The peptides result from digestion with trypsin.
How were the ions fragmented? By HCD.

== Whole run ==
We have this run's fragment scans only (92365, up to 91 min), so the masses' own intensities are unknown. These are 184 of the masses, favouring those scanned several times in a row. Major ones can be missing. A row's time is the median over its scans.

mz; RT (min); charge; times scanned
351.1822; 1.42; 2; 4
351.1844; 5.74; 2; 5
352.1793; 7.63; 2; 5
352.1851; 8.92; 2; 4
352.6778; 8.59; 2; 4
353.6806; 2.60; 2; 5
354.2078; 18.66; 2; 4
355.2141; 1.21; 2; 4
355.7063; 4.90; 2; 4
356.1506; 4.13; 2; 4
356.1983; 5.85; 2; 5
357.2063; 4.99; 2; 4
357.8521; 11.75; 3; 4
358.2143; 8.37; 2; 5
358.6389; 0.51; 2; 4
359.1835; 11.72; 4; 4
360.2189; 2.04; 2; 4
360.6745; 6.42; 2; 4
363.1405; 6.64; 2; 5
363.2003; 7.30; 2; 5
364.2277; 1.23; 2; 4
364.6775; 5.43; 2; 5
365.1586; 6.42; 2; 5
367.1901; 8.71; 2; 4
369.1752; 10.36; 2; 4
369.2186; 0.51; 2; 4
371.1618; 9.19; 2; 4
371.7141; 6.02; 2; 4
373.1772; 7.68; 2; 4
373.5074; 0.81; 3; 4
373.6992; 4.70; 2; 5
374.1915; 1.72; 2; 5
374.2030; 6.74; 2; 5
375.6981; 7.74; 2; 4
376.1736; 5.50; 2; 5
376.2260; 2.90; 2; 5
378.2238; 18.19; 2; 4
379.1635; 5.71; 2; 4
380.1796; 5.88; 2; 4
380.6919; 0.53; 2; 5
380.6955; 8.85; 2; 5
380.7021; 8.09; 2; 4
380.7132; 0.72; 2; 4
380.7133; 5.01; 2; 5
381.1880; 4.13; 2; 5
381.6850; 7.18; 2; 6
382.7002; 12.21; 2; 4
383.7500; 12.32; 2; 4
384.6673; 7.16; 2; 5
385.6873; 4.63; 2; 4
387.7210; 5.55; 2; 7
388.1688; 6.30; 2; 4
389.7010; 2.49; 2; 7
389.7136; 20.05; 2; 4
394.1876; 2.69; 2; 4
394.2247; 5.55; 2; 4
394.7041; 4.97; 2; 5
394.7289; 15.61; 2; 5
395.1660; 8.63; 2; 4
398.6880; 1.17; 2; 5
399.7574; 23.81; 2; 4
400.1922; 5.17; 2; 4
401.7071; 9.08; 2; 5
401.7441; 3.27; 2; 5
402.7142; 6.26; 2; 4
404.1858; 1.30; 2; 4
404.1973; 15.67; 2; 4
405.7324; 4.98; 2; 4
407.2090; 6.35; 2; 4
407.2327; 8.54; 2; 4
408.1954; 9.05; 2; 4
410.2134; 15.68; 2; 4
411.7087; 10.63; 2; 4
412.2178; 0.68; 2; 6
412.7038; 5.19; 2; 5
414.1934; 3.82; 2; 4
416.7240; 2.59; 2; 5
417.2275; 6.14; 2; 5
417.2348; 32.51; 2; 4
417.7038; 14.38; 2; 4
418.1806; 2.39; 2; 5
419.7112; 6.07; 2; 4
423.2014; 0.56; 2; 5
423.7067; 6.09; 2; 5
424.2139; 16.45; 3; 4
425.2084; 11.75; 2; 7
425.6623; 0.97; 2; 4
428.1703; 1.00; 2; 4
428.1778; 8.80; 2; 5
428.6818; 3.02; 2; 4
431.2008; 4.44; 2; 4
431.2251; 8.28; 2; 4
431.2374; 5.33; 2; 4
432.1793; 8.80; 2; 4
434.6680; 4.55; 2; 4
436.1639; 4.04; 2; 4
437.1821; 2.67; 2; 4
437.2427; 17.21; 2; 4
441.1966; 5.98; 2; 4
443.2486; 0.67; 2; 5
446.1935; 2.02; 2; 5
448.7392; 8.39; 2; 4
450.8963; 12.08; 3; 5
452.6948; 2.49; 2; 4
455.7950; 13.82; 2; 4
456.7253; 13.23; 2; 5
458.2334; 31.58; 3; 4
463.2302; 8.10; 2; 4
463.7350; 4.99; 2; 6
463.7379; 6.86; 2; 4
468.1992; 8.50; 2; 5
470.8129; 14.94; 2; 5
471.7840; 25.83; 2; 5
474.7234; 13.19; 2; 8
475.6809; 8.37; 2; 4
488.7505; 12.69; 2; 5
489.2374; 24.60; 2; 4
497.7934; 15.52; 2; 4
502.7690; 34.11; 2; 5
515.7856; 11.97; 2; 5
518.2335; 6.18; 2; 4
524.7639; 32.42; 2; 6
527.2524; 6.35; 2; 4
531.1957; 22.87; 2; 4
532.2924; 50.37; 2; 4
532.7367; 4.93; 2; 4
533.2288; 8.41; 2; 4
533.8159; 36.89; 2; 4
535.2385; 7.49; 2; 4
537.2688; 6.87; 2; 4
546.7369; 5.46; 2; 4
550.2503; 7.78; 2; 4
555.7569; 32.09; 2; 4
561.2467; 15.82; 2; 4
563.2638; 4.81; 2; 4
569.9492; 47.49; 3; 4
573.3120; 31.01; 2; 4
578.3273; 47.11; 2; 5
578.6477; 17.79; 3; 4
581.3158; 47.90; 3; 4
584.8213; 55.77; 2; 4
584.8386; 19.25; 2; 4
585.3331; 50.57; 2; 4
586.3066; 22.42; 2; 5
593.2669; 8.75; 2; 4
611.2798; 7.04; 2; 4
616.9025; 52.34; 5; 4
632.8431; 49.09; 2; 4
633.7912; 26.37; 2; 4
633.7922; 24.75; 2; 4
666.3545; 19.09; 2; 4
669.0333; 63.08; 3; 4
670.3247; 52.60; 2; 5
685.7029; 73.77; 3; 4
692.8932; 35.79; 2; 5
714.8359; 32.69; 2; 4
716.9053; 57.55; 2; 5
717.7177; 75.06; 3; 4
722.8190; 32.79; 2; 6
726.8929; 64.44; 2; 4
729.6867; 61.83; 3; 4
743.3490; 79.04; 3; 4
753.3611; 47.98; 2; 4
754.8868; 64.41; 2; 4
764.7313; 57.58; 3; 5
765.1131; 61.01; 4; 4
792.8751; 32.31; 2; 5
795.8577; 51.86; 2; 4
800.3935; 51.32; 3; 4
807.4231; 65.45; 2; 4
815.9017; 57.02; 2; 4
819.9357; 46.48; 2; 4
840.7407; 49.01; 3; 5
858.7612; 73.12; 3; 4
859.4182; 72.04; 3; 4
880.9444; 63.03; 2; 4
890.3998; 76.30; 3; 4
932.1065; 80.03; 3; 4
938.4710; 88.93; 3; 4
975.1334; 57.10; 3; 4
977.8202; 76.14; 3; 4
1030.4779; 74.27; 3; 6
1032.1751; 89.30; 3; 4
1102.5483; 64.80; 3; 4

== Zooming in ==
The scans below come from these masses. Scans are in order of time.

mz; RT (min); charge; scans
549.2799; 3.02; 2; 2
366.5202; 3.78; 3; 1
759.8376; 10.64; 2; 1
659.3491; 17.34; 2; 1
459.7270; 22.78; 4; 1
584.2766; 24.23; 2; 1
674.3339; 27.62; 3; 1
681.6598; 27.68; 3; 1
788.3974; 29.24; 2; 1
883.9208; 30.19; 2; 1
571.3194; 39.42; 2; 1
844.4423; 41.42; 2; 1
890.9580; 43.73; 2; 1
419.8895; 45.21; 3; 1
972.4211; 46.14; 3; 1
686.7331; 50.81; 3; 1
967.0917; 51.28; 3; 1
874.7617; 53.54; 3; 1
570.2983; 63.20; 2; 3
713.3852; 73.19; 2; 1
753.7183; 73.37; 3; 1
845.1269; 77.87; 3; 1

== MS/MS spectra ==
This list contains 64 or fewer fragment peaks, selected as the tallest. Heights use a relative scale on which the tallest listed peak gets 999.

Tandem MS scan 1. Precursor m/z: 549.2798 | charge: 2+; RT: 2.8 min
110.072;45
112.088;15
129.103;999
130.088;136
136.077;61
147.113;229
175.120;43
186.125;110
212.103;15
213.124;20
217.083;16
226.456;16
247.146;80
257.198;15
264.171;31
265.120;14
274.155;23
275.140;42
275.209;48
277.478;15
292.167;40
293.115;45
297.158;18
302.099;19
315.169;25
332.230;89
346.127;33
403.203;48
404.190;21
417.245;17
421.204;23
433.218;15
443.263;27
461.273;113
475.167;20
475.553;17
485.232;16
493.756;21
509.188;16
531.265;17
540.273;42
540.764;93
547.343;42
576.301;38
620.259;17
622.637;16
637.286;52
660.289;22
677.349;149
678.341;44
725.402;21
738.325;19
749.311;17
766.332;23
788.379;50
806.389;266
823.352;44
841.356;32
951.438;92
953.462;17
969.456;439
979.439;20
Best match: KYETDEGKK
Probability correct: 99%
Close rivals: none found
Fragment annotation:
147.11 y1
275.21 y2
332.23 y3
461.27 y4
576.30 y5
677.35 y6
806.39 y7
969.46 y8
485.23 y8^2
292.17 b2
637.29 b5
766.33 b6
823.35 b7
951.44 b8
129.10 y1-H2O
130.09 y1-NH3
257.20 y2-H2O
443.26 y4-H2O
788.38 y7-H2O
274.16 b2-H2O
275.14 b2-NH3
403.20 b3-H2O
620.26 b5-NH3
264.17 a2
540.27 prec-H2O^2
540.76 prec-NH3^2
186.13 GK internal
217.08 TD internal
265.12 YE-CO internal
293.12 YE internal
297.16 EGK-H2O internal
302.10 DEG internal
315.17 EGK internal
346.13 ETD internal
475.17 ETDE internal
509.19 YETD internal
136.08 imm(Y)

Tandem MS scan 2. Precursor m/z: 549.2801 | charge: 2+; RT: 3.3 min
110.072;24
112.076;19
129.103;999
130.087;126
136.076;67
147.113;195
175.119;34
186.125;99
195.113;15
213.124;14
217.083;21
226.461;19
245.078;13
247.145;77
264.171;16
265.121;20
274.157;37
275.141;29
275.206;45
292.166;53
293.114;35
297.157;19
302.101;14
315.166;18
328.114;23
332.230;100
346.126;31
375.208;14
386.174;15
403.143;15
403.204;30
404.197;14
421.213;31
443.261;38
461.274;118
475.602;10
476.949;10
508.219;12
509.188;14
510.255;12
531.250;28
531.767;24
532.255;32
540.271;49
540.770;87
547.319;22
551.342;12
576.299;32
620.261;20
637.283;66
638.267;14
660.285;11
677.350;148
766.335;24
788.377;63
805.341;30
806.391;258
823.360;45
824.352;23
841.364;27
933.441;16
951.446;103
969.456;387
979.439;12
Same precursor as scan 1. Shared peaks include that scan's y1, y2, y3, y4, y5, y6, y7 and y8.
Best match: KYETDEGKK
Probability correct: 90%
Close rivals: none found
Fragment annotation:
147.11 y1
275.21 y2
332.23 y3
461.27 y4
576.30 y5
677.35 y6
806.39 y7
969.46 y8
292.17 b2
421.21 b3
637.28 b5
766.34 b6
951.45 b8
129.10 y1-H2O
130.09 y1-NH3
443.26 y4-H2O
788.38 y7-H2O
274.16 b2-H2O
275.14 b2-NH3
403.20 b3-H2O
620.26 b5-NH3
805.34 b7-H2O
933.44 b8-H2O
264.17 a2
540.27 prec-H2O^2
540.77 prec-NH3^2
186.13 GK internal
217.08 TD internal
245.08 DE internal
265.12 YE-CO internal
293.11 YE internal
297.16 EGK-H2O internal
302.10 DEG internal
315.17 EGK internal
328.11 ETD-H2O internal
346.13 ETD internal
509.19 YETD internal
136.08 imm(Y)

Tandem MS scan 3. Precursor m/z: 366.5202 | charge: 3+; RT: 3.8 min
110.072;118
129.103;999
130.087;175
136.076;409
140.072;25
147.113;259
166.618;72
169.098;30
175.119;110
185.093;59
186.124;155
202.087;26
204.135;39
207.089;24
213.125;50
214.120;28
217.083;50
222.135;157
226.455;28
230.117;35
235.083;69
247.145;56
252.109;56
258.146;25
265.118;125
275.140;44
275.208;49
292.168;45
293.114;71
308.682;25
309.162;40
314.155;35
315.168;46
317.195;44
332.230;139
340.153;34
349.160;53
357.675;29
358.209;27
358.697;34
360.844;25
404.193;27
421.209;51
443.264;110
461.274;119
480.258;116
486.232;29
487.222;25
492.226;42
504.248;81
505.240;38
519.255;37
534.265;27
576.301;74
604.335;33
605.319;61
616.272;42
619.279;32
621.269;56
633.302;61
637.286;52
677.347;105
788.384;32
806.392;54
The same neutral mass as scan 1, at another charge. The peaks in common include scan 1's b5, y1, y2, y3, y4, y5, y6 and y7.
Best match: KYETDEGKK
Probability correct: 99%
Close rivals: none found
Fragment annotation:
147.11 y1
275.21 y2
332.23 y3
166.62 y3^2
461.27 y4
576.30 y5
677.35 y6
226.46 y6^3
806.39 y7
292.17 b2
421.21 b3
637.29 b5
129.10 y1-H2O
130.09 y1-NH3
443.26 y4-H2O
222.14 y4-H2O^2
788.38 y7-H2O
275.14 b2-NH3
504.25 b4-H2O
619.28 b5-H2O
360.84 prec-NH3^3
315.17 EGK internal
136.08 imm(Y)

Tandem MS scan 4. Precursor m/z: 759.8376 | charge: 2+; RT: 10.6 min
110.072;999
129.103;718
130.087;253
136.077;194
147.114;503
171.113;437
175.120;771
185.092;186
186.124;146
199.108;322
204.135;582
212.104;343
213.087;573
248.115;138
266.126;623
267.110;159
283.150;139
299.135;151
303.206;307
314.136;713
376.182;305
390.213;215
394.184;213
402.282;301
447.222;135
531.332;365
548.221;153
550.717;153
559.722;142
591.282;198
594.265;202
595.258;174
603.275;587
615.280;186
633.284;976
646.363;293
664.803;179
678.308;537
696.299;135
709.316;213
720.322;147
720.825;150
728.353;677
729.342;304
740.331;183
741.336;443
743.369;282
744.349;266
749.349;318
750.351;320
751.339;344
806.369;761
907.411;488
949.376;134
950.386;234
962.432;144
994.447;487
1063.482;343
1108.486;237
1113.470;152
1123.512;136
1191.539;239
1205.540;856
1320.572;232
Best match: TPDPNSTGASGSAGGDK
Probability correct: 98%
Close rivals: none found
Fragment annotation:
147.11 y1
376.18 y4
447.22 y5
678.31 y8
749.35 y9
806.37 y10
907.41 y11
994.45 y12
1108.49 y13
1205.54 y14
603.28 y14^2
1320.57 y15
709.32 y16^2
199.11 b2
314.14 b3
129.10 y1-H2O
130.09 y1-NH3
594.27 y14-H2O^2
171.11 a2
299.14 PNS internal

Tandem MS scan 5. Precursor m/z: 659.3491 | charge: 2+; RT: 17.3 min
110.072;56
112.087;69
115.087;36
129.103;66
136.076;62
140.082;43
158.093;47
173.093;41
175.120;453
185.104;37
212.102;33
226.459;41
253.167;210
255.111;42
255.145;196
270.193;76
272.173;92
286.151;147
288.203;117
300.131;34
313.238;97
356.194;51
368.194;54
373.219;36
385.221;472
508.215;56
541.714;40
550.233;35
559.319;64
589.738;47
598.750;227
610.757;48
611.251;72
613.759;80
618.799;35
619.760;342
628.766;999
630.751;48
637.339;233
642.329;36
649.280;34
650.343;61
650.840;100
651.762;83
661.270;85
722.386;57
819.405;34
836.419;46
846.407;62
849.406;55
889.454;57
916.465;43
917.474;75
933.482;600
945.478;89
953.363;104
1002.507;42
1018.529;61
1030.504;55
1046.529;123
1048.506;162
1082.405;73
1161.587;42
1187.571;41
Best match: IRDPNYSVTPR
Probability correct: 99%
Close rivals: none found
Fragment annotation:
175.12 y1
272.17 y2
373.22 y3
559.32 y5
722.39 y6
836.42 y7
933.48 y8
1048.51 y9
270.19 b2
385.22 b3
846.41 b7
945.48 b8
1046.53 b9
158.09 y1-NH3
255.15 y2-NH3
356.19 y3-NH3
819.41 y7-NH3
916.47 y8-NH3
1030.50 y9-H2O
1187.57 y10-NH3
253.17 b2-NH3
368.19 b3-NH3
1018.53 a9
650.34 prec-H2O^2
650.84 prec-NH3^2
212.10 PN internal
112.09 imm(R-NH3)
136.08 imm(Y)

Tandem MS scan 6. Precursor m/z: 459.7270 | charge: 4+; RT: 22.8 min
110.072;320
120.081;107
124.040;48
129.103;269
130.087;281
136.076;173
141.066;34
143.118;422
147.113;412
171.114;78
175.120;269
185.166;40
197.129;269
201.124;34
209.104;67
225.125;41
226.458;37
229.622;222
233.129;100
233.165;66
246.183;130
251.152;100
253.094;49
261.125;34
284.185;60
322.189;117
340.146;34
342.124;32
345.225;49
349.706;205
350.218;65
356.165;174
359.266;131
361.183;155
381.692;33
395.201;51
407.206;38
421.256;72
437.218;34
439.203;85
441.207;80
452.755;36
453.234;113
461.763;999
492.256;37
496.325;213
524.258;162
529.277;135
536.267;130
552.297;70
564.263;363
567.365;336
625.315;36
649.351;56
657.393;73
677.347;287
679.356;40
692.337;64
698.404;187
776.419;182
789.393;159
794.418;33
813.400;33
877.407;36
Best match: GLGM(ox)HVIAHDPYAPADR
Probability correct: 90%
Close rivals: none found
Fragment annotation:
175.12 y1
361.18 y3
229.62 y4^2
529.28 y5
692.34 y6
789.39 y7
395.20 y7^2
171.11 b2
524.26 b10^2
441.21 y4-NH3
143.12 a2
322.19 IAH internal
342.12 GM(ox)H internal
350.22 HVI internal
421.26 HVIA internal
437.22 IAHD internal
110.07 imm(H)
136.08 imm(Y)

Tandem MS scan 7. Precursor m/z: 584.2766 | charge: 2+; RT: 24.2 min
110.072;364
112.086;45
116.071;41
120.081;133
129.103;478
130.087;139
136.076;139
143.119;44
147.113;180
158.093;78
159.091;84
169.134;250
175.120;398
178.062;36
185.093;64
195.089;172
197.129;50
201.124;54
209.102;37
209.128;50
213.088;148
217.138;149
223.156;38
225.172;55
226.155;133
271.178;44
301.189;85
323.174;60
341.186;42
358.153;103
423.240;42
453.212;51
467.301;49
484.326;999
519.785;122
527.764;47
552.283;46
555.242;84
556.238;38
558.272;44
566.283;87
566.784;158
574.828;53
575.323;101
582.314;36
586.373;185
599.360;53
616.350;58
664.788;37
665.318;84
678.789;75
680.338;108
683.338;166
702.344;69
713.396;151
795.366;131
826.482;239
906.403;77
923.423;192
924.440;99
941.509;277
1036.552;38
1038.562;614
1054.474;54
Best match: LMQDQETFR
Probability correct: 99%
Close rivals: none found
Fragment annotation:
175.12 y1
423.24 y3
552.28 y4
680.34 y5
795.37 y6
923.42 y7
1054.47 y8
158.09 y1-NH3
906.40 y7-NH3
453.21 y7-H2O^2
217.14 a2
112.09 imm(R-NH3)
120.08 imm(F)

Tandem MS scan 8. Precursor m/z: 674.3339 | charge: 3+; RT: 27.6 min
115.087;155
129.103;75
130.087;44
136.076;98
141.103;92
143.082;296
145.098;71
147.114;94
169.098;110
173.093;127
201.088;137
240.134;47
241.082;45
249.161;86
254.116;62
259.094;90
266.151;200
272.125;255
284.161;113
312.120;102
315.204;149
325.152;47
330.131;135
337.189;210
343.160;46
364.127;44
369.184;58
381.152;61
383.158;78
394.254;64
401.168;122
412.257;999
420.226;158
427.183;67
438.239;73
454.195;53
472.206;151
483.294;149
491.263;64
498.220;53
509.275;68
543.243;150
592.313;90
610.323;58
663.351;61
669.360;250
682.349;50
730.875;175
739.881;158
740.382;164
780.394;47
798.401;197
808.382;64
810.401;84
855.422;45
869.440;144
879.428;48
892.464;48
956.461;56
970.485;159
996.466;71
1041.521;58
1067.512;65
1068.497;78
Best match: AAEEAAPPAATATAEGEAPPAK
Probability correct: 99%
Close rivals: none found
Fragment annotation:
147.11 y1
315.20 y3
412.26 y4
483.29 y5
669.36 y7
798.40 y8
869.44 y9
970.49 y10
1041.52 y11
739.88 y16^2
143.08 b2
272.13 b3
401.17 b4
472.21 b5
543.24 b6
808.38 b9
879.43 b10
129.10 y1-H2O
130.09 y1-NH3
780.39 y8-H2O
682.35 y15-H2O^2
730.88 y16-H2O^2
254.12 b3-H2O
383.16 b4-H2O
454.20 b5-H2O
115.09 a2
141.10 AP-CO internal
145.10 AT-CO internal
169.10 AP internal
173.09 AT internal
201.09 AE internal
240.13 AAP internal
241.08 EE-H2O internal
259.09 EE internal
266.15 APP internal
312.12 AEE-H2O internal
330.13 AEE internal
337.19 AAPP internal
438.24 PPAAT internal
509.28 PPAATA internal
740.38 y16^2 13C

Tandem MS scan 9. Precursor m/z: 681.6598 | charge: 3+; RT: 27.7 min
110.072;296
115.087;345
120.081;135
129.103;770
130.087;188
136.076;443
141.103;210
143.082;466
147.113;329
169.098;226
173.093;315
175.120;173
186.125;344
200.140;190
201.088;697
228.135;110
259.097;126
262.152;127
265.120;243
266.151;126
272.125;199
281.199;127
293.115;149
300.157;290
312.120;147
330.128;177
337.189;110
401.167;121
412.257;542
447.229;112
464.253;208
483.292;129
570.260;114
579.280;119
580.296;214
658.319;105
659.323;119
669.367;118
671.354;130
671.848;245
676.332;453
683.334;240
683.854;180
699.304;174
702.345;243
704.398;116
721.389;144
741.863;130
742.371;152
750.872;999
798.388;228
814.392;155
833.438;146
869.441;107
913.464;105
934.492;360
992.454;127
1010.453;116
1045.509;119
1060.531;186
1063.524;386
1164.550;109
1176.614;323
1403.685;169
Best match: no reliable match

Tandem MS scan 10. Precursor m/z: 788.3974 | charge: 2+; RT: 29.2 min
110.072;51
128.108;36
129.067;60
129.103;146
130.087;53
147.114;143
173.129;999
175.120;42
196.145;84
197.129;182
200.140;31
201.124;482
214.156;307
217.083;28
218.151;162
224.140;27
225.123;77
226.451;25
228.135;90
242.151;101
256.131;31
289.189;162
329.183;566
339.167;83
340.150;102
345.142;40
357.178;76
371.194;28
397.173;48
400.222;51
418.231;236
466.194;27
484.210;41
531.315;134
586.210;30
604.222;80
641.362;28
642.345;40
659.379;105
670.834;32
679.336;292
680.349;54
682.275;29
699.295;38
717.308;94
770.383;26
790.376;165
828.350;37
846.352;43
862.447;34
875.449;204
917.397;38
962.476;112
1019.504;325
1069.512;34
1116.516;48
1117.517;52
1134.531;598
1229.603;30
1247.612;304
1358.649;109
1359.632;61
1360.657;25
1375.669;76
Best match: TVQIDGSSEQIEAAK
Probability correct: 99%
Close rivals: none found
Fragment annotation:
147.11 y1
218.15 y2
289.19 y3
418.23 y4
531.32 y5
659.38 y6
875.45 y8
962.48 y9
1019.50 y10
1134.53 y11
1247.61 y12
1375.67 y13
201.12 b2
329.18 b3
1358.65 b13
129.10 y1-H2O
130.09 y1-NH3
200.14 y2-H2O
400.22 y4-H2O
641.36 y6-H2O
642.35 y6-NH3
1116.52 y11-H2O
1229.60 y12-H2O
679.34 y13-H2O^2
173.13 a2
214.16 QI-CO internal
217.08 SE internal
228.14 VQ internal
242.15 QI internal
345.14 SEQ internal
357.18 QID internal
371.19 EQI internal
1117.52 y11-H2O 13C

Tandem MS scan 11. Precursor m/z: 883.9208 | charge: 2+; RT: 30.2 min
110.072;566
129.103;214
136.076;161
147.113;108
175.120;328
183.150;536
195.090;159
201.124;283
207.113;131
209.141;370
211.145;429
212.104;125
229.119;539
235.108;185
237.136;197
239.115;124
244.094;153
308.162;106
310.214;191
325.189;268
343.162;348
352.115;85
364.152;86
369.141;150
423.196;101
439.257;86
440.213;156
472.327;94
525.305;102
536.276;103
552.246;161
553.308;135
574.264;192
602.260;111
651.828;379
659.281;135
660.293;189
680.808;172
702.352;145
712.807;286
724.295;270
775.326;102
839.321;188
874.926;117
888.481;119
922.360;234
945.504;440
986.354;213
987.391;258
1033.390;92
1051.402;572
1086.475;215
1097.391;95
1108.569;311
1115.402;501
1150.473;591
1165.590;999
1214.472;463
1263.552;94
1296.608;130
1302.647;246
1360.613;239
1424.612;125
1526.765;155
Best match: YAETHGYGSAEEAILR
Probability correct: 99%
Close rivals: none found
Fragment annotation:
175.12 y1
472.33 y4
888.48 y8
945.50 y9
1108.57 y10
1165.59 y11
1302.65 y12
651.83 y12^2
702.35 y13^2
235.11 b2
364.15 b3
602.26 b5
659.28 b6
207.11 a2
574.26 a5
874.93 prec-H2O^2
110.07 imm(H)
136.08 imm(Y)
Probably co-isolated: VENPIVEM(ox)DGDEM(ox)TR (2+), giving b2 229.12, b3 343.16, b4 440.21, y4 552.25, y6 724.30, y7 839.32, y8 986.35, y9 1115.40, y10 1214.47, y12 1424.61

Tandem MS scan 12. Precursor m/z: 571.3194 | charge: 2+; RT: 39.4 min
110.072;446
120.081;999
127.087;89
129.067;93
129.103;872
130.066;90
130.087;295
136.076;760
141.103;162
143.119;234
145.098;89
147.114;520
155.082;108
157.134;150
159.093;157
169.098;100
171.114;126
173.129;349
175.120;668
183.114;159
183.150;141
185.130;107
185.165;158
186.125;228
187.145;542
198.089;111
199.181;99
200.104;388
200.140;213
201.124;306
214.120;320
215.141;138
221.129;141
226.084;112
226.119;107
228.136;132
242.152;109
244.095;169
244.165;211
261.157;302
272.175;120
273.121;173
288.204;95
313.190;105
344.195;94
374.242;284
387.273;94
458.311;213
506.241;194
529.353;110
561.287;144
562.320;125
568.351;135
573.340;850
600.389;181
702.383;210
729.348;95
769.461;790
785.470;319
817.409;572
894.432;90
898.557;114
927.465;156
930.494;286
Best match: QDIGQAAGLLR
Probability correct: 90%
Close rivals: none found
Fragment annotation:
175.12 y1
288.20 y2
458.31 y4
529.35 y5
600.39 y6
785.47 y8
898.56 y9
244.10 b2
226.08 b2-H2O
562.32 prec-H2O^2

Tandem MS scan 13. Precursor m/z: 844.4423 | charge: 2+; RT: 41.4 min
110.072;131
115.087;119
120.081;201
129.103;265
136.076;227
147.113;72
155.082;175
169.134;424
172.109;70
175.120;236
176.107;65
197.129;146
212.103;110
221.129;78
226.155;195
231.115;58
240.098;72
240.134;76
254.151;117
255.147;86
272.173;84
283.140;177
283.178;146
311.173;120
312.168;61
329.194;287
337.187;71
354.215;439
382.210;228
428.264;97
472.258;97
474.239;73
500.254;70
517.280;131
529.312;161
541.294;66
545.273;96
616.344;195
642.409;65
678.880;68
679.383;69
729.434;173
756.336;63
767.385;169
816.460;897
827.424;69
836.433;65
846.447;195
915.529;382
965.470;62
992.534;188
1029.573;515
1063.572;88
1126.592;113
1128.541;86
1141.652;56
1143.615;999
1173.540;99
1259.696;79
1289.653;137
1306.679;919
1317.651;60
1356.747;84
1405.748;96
Best match: AGGPVYNNVSSLTVGPR
Probability correct: 98%
Close rivals: none found
Fragment annotation:
175.12 y1
272.17 y2
329.19 y3
428.26 y4
529.31 y5
729.43 y7
816.46 y8
915.53 y9
1029.57 y10
1143.62 y11
1306.68 y12
1405.75 y13
283.14 b4
382.21 b5
545.27 b6
255.15 y2-NH3
312.17 y3-NH3
1126.59 y11-NH3
1289.65 y12-NH3
756.34 b8-NH3
354.22 a5
517.28 a6
155.08 GP internal
169.13 PV-CO internal
197.13 PV internal
212.10 GGP internal
254.15 GPV internal
311.17 GGPV internal
474.24 PVYN internal
136.08 imm(Y)

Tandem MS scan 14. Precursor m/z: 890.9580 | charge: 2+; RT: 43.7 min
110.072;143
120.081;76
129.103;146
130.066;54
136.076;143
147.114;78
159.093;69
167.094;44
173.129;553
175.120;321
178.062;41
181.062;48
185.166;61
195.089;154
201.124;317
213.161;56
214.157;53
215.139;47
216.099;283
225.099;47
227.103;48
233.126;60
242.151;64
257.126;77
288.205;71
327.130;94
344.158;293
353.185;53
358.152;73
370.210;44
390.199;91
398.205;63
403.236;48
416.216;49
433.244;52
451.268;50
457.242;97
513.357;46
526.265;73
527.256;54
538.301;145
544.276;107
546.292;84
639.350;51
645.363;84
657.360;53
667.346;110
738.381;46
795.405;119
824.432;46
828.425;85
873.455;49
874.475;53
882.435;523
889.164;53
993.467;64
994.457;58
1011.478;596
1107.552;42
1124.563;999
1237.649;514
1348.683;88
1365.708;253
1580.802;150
Best match: TVSQQILESQESYIR
Probability correct: 99%
Close rivals: none found
Fragment annotation:
175.12 y1
288.21 y2
451.27 y3
538.30 y4
667.35 y5
795.41 y6
882.44 y7
1011.48 y8
1124.56 y9
1237.65 y10
1365.71 y11
1580.80 y13
201.12 b2
416.22 b4
544.28 b5
657.36 b6
993.47 y8-H2O
994.46 y8-NH3
1348.68 y11-NH3
738.38 y12-H2O^2
398.21 b4-H2O
526.27 b5-H2O
639.35 b6-H2O
173.13 a2
214.16 QI-CO internal
216.10 SQ internal
242.15 QI internal
257.13 QQ internal
344.16 SQQ internal
370.21 QQI internal
457.24 SQQI internal
136.08 imm(Y)

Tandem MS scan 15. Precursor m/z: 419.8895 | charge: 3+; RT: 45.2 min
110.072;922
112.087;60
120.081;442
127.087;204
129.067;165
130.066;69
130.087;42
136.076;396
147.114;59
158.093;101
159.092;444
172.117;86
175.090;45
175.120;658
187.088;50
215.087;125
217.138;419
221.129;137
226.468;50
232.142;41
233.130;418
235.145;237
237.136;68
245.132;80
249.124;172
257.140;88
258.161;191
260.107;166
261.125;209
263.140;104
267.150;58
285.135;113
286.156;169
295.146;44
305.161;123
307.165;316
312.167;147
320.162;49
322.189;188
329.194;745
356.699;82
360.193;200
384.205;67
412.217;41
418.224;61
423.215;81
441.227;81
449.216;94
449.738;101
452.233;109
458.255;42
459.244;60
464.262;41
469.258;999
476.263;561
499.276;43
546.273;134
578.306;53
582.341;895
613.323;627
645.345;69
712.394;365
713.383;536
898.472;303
Best match: PYVWVHFPGR
Probability correct: 99%
Close rivals: none found
Fragment annotation:
175.12 y1
232.14 y2
329.19 y3
476.26 y4
613.32 y5
307.17 y5^2
712.39 y6
356.70 y6^2
898.47 y7
449.74 y7^2
499.28 y8^2
261.13 b2
360.19 b3
546.27 b4
645.35 b5
158.09 y1-NH3
312.17 y3-NH3
458.26 y4-H2O
441.23 y7-NH3^2
233.13 a2
235.15 YV-CO internal
237.14 VH internal
257.14 HF-CO internal
258.16 VW-CO internal
263.14 YV internal
285.14 HF internal
286.16 VW internal
384.21 VHF internal
423.22 WVH internal
110.07 imm(H)
112.09 imm(R-NH3)
120.08 imm(F)
136.08 imm(Y)
159.09 imm(W)

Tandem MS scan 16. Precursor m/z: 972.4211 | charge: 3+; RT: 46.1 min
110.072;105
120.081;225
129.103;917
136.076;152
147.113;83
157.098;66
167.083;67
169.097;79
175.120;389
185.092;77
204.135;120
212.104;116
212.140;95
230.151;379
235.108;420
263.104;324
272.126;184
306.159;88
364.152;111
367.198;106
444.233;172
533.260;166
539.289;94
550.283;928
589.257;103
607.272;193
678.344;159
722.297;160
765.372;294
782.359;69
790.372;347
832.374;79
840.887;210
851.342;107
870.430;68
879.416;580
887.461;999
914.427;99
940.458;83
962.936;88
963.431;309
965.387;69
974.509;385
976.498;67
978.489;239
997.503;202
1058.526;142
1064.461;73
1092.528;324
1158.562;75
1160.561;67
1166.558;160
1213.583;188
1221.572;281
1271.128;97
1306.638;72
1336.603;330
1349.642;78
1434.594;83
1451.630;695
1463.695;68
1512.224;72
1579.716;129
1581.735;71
Best match: VGDFNESTYYM(ox)EGNTGHPVFDTAYGK
Probability correct: 90%
Close rivals: none found
Fragment annotation:
147.11 y1
204.14 y2
367.20 y3
539.29 y5
997.50 y9
1463.70 y14
157.10 b2
272.13 b3
129.10 a2
110.07 imm(H)
120.08 imm(F)
136.08 imm(Y)

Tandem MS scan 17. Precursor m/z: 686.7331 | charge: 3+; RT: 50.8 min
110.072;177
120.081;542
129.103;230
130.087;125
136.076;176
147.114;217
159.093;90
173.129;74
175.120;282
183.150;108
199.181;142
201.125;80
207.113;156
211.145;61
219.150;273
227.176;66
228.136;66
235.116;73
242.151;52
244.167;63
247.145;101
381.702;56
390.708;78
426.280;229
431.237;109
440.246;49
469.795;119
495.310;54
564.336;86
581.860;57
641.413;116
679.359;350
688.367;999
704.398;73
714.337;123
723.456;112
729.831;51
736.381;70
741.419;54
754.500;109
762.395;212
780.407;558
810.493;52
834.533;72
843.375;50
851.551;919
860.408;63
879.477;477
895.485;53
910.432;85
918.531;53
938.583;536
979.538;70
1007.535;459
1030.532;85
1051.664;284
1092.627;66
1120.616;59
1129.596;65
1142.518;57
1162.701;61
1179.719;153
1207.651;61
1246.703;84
Best match: RFFIDTVQLSPLQRPIK
Probability correct: 99%
Close rivals: none found
Fragment annotation:
147.11 y1
641.41 y5
754.50 y6
851.55 y7
426.28 y7^2
938.58 y8
469.80 y8^2
1051.66 y9
1179.72 y10
564.34 b4
679.36 b5
780.41 b6
390.71 b6^2
879.48 b7
440.25 b7^2
1007.54 b8
1120.62 b9
1207.65 b10
129.10 y1-H2O
130.09 y1-NH3
1162.70 y10-NH3
762.40 b6-H2O
381.70 b6-H2O^2
431.24 b7-H2O^2
979.54 a8
1092.63 a9
173.13 TV-CO internal
183.15 PL-CO internal
201.13 TV internal
211.15 PL internal
228.14 VQ internal
242.15 QL internal
495.31 PLQR internal
120.08 imm(F)

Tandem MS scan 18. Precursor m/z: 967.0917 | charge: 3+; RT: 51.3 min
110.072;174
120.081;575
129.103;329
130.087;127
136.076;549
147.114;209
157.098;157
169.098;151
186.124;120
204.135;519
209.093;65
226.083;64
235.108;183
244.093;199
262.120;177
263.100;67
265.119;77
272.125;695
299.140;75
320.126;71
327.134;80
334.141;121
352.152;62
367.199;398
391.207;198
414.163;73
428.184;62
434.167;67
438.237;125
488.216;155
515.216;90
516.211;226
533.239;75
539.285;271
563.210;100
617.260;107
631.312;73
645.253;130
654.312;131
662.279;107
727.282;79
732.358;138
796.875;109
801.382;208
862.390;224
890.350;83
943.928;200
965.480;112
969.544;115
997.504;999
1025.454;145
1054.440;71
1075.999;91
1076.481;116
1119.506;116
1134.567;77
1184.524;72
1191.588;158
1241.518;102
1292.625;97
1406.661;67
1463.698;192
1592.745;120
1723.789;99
Against scan 16, the neutral mass is about 15.99 Da lighter. Shared peaks include that scan's b2, b3, y1, y2, y3, y5, y9 and y14.
Best match: VGDFNESTYYMEGNTGHPVFDTAYGK
Probability correct: 99%
Close rivals: none found
Fragment annotation:
147.11 y1
204.14 y2
367.20 y3
438.24 y4
539.29 y5
654.31 y6
801.38 y7
997.50 y9
1134.57 y10
1191.59 y11
1292.63 y12
1463.70 y14
732.36 y14^2
1592.75 y15
796.88 y15^2
1723.79 y16
862.39 y16^2
943.93 y17^2
1025.45 y18^2
1119.51 y20^2
157.10 b2
272.13 b3
533.24 b5
662.28 b6
130.09 y1-NH3
186.12 y2-H2O
516.21 b5-NH3
645.25 b6-NH3
129.10 a2
226.08 NE-H2O internal
235.11 AY internal
244.09 NE internal
262.12 FN internal
265.12 TY internal
299.14 YY-CO internal
320.13 GDF internal
327.13 YY internal
334.14 STY-H2O internal
352.15 STY internal
428.18 TYY internal
434.17 GDFN internal
515.22 STYY internal
631.31 PVFDTA internal
110.07 imm(H)
120.08 imm(F)
136.08 imm(Y)

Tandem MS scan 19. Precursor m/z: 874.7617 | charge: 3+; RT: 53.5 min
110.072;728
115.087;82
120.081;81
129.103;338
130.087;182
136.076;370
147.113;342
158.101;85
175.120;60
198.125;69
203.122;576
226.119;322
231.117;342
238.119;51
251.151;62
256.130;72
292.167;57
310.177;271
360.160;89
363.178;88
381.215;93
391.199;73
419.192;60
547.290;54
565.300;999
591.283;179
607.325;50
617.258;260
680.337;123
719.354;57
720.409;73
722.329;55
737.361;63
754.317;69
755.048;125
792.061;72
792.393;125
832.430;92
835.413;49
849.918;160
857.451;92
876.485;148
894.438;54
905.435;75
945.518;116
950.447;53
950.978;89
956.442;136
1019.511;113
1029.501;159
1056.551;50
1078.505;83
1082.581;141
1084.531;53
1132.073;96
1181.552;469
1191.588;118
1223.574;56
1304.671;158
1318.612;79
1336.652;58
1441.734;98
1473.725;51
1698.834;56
Best match: MVEPQHLDQLLHPQFEN(deam)PSAYK
Probability correct: 99%
Close rivals: none found
Fragment annotation:
147.11 y1
310.18 y2
381.22 y3
565.30 y5
956.44 y8
1181.55 y10
591.28 y10^2
1318.61 y11
894.44 y15^2
950.98 y16^2
1019.51 y17^2
1132.07 y19^2
755.05 y19^3
231.12 b2
360.16 b3
722.33 b6
835.41 b7
950.45 b8
1078.51 b9
1191.59 b10
1304.67 b11
1441.73 b12
1029.50 b17^2
129.10 y1-H2O
130.09 y1-NH3
292.17 y2-H2O
547.29 y5-H2O
203.12 a2
198.13 PQ-CO internal
226.12 PQ internal
238.12 PSA-H2O internal
251.15 HL internal
256.13 PSA internal
363.18 PQH internal
419.19 PSAY internal
617.26 PQFEN(deam) internal
719.35 PQHLDQ internal
110.07 imm(H)
120.08 imm(F)
136.08 imm(Y)

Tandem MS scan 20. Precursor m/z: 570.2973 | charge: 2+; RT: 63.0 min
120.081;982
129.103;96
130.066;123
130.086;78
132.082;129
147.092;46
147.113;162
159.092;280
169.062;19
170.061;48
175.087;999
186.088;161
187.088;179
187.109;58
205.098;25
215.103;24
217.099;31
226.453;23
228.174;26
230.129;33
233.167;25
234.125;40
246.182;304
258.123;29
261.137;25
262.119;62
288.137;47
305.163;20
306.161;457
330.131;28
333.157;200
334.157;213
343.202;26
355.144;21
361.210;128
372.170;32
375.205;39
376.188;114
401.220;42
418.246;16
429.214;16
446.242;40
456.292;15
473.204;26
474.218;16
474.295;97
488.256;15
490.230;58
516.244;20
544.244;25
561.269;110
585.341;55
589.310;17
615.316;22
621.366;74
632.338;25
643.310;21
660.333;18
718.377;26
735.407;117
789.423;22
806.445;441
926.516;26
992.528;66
Best match: FWANFLDVK
Probability correct: 99%
Close rivals: none found
Fragment annotation:
147.11 y1
246.18 y2
361.21 y3
474.30 y4
621.37 y5
735.41 y6
806.45 y7
992.53 y8
334.16 b2
129.10 y1-H2O
130.09 y1-NH3
343.20 y3-H2O
718.38 y6-NH3
789.42 y7-NH3
488.26 y8-NH3^2
306.16 a2
186.09 AN internal
187.11 DV-CO internal
215.10 DV internal
230.13 WA-CO internal
234.13 NF-CO internal
258.12 WA internal
262.12 NF internal
333.16 ANF internal
372.17 WAN internal
375.21 NFL internal
376.19 FLD internal
446.24 ANFL internal
490.23 NFLD internal
120.08 imm(F)
159.09 imm(W)

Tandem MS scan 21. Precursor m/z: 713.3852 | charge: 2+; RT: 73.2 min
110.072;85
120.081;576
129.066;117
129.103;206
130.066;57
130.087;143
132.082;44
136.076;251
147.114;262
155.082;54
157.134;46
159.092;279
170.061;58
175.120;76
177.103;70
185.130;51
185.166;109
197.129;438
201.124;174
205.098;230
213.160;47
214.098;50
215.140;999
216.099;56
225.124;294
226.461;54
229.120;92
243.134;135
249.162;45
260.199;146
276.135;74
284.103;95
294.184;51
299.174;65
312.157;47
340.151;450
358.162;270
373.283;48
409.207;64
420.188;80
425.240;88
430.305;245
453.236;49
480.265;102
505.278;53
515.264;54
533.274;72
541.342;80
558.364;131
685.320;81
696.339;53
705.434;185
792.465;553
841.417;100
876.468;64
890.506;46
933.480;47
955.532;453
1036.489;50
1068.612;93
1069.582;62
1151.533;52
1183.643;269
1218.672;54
Best match: EIDLYSFQGLLK
Probability correct: 99%
Close rivals: none found
Fragment annotation:
147.11 y1
260.20 y2
373.28 y3
430.31 y4
558.36 y5
705.43 y6
792.47 y7
955.53 y8
1068.61 y9
1183.64 y10
243.13 b2
358.16 b3
129.10 y1-H2O
130.09 y1-NH3
541.34 y5-NH3
225.12 b2-H2O
340.15 b3-H2O
453.24 b4-H2O
215.14 a2
201.12 ID-CO internal
229.12 ID internal
276.14 FQ internal
299.17 QGL internal
420.19 SFQG internal
120.08 imm(F)
136.08 imm(Y)

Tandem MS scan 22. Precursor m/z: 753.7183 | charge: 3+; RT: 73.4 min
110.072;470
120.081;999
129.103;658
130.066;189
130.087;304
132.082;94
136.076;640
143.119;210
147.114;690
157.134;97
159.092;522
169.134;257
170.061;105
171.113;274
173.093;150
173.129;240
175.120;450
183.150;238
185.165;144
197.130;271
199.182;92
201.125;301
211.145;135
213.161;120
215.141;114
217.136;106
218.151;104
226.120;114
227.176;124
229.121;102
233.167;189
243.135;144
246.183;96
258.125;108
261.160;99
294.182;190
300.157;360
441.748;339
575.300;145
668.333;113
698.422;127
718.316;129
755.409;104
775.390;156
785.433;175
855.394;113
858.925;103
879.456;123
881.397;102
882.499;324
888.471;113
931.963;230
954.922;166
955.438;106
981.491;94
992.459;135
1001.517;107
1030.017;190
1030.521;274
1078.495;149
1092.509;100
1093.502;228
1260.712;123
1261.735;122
Best match: LSPVFTGGPGVDEVPPIWVDR, carrying a sodium ion in place of a proton (+21.982 Da) at an undetermined site
Probability correct: 40%
Close rivals: none of these 60%
Fragment annotation:
175.12 y1
575.30 y4
785.43 y6
882.50 y7
441.75 y7^2
931.96 y17^2
981.49 y18^2
1030.02 y19^2
201.13 b2
173.13 a2
294.18 VPP internal
120.08 imm(F)
159.09 imm(W)
1030.52 y19^2 13C

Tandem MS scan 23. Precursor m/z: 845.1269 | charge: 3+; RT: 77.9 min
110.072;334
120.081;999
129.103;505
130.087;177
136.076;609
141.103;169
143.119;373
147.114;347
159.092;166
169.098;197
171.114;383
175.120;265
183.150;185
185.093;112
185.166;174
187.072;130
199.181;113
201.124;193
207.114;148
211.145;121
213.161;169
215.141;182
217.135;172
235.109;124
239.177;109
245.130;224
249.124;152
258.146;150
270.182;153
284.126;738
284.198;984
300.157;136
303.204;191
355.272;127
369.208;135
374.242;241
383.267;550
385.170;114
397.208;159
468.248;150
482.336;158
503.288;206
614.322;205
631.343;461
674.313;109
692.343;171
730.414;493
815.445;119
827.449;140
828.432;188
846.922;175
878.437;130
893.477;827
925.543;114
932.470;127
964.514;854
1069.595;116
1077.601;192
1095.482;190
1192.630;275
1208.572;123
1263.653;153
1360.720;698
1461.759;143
Best match: GIIVVGESGLFTPADIAYVQEAGVK
Probability correct: 99%
Close rivals: none found
Fragment annotation:
147.11 y1
303.20 y3
374.24 y4
503.29 y5
631.34 y6
730.41 y7
893.48 y8
964.51 y9
1077.60 y10
1192.63 y11
1263.65 y12
1360.72 y13
1461.76 y14
171.11 b2
284.20 b3
383.27 b4
482.34 b5
925.54 b10
129.10 y1-H2O
130.09 y1-NH3
614.32 y6-NH3
143.12 a2
355.27 a4
141.10 PA-CO internal
169.10 PA internal
185.17 IV-CO internal
187.07 GE internal
207.11 AY-CO internal
213.16 IV internal
235.11 AY internal
249.12 FT internal
258.15 SGL internal
284.13 PAD internal
300.16 ADI internal
397.21 PADI internal
468.25 PADIA internal
120.08 imm(F)
136.08 imm(Y)

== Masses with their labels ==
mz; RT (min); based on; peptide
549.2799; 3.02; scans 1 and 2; KYETDEGKK
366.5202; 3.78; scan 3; KYETDEGKK
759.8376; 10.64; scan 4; TPDPNSTGASGSAGGDK
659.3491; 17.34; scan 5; IRDPNYSVTPR
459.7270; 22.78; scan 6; GLGM(ox)HVIAHDPYAPADR
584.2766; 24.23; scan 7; LMQDQETFR
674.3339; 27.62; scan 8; AAEEAAPPAATATAEGEAPPAK
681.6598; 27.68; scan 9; not assigned
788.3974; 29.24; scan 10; TVQIDGSSEQIEAAK
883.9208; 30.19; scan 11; YAETHGYGSAEEAILR
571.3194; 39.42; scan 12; QDIGQAAGLLR
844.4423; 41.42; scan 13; AGGPVYNNVSSLTVGPR
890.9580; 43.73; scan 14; TVSQQILESQESYIR
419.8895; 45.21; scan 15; PYVWVHFPGR
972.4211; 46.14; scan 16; VGDFNESTYYM(ox)EGNTGHPVFDTAYGK
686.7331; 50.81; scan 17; RFFIDTVQLSPLQRPIK
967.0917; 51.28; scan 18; VGDFNESTYYMEGNTGHPVFDTAYGK
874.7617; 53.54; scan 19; MVEPQHLDQLLHPQFEN(deam)PSAYK
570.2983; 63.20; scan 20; FWANFLDVK
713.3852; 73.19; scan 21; EIDLYSFQGLLK
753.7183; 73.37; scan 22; LSPVFTGGPGVDEVPPIWVDR, carrying a sodium ion in place of a proton (+21.982 Da) at an undetermined site (only a guess)
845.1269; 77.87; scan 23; GIIVVGESGLFTPADIAYVQEAGVK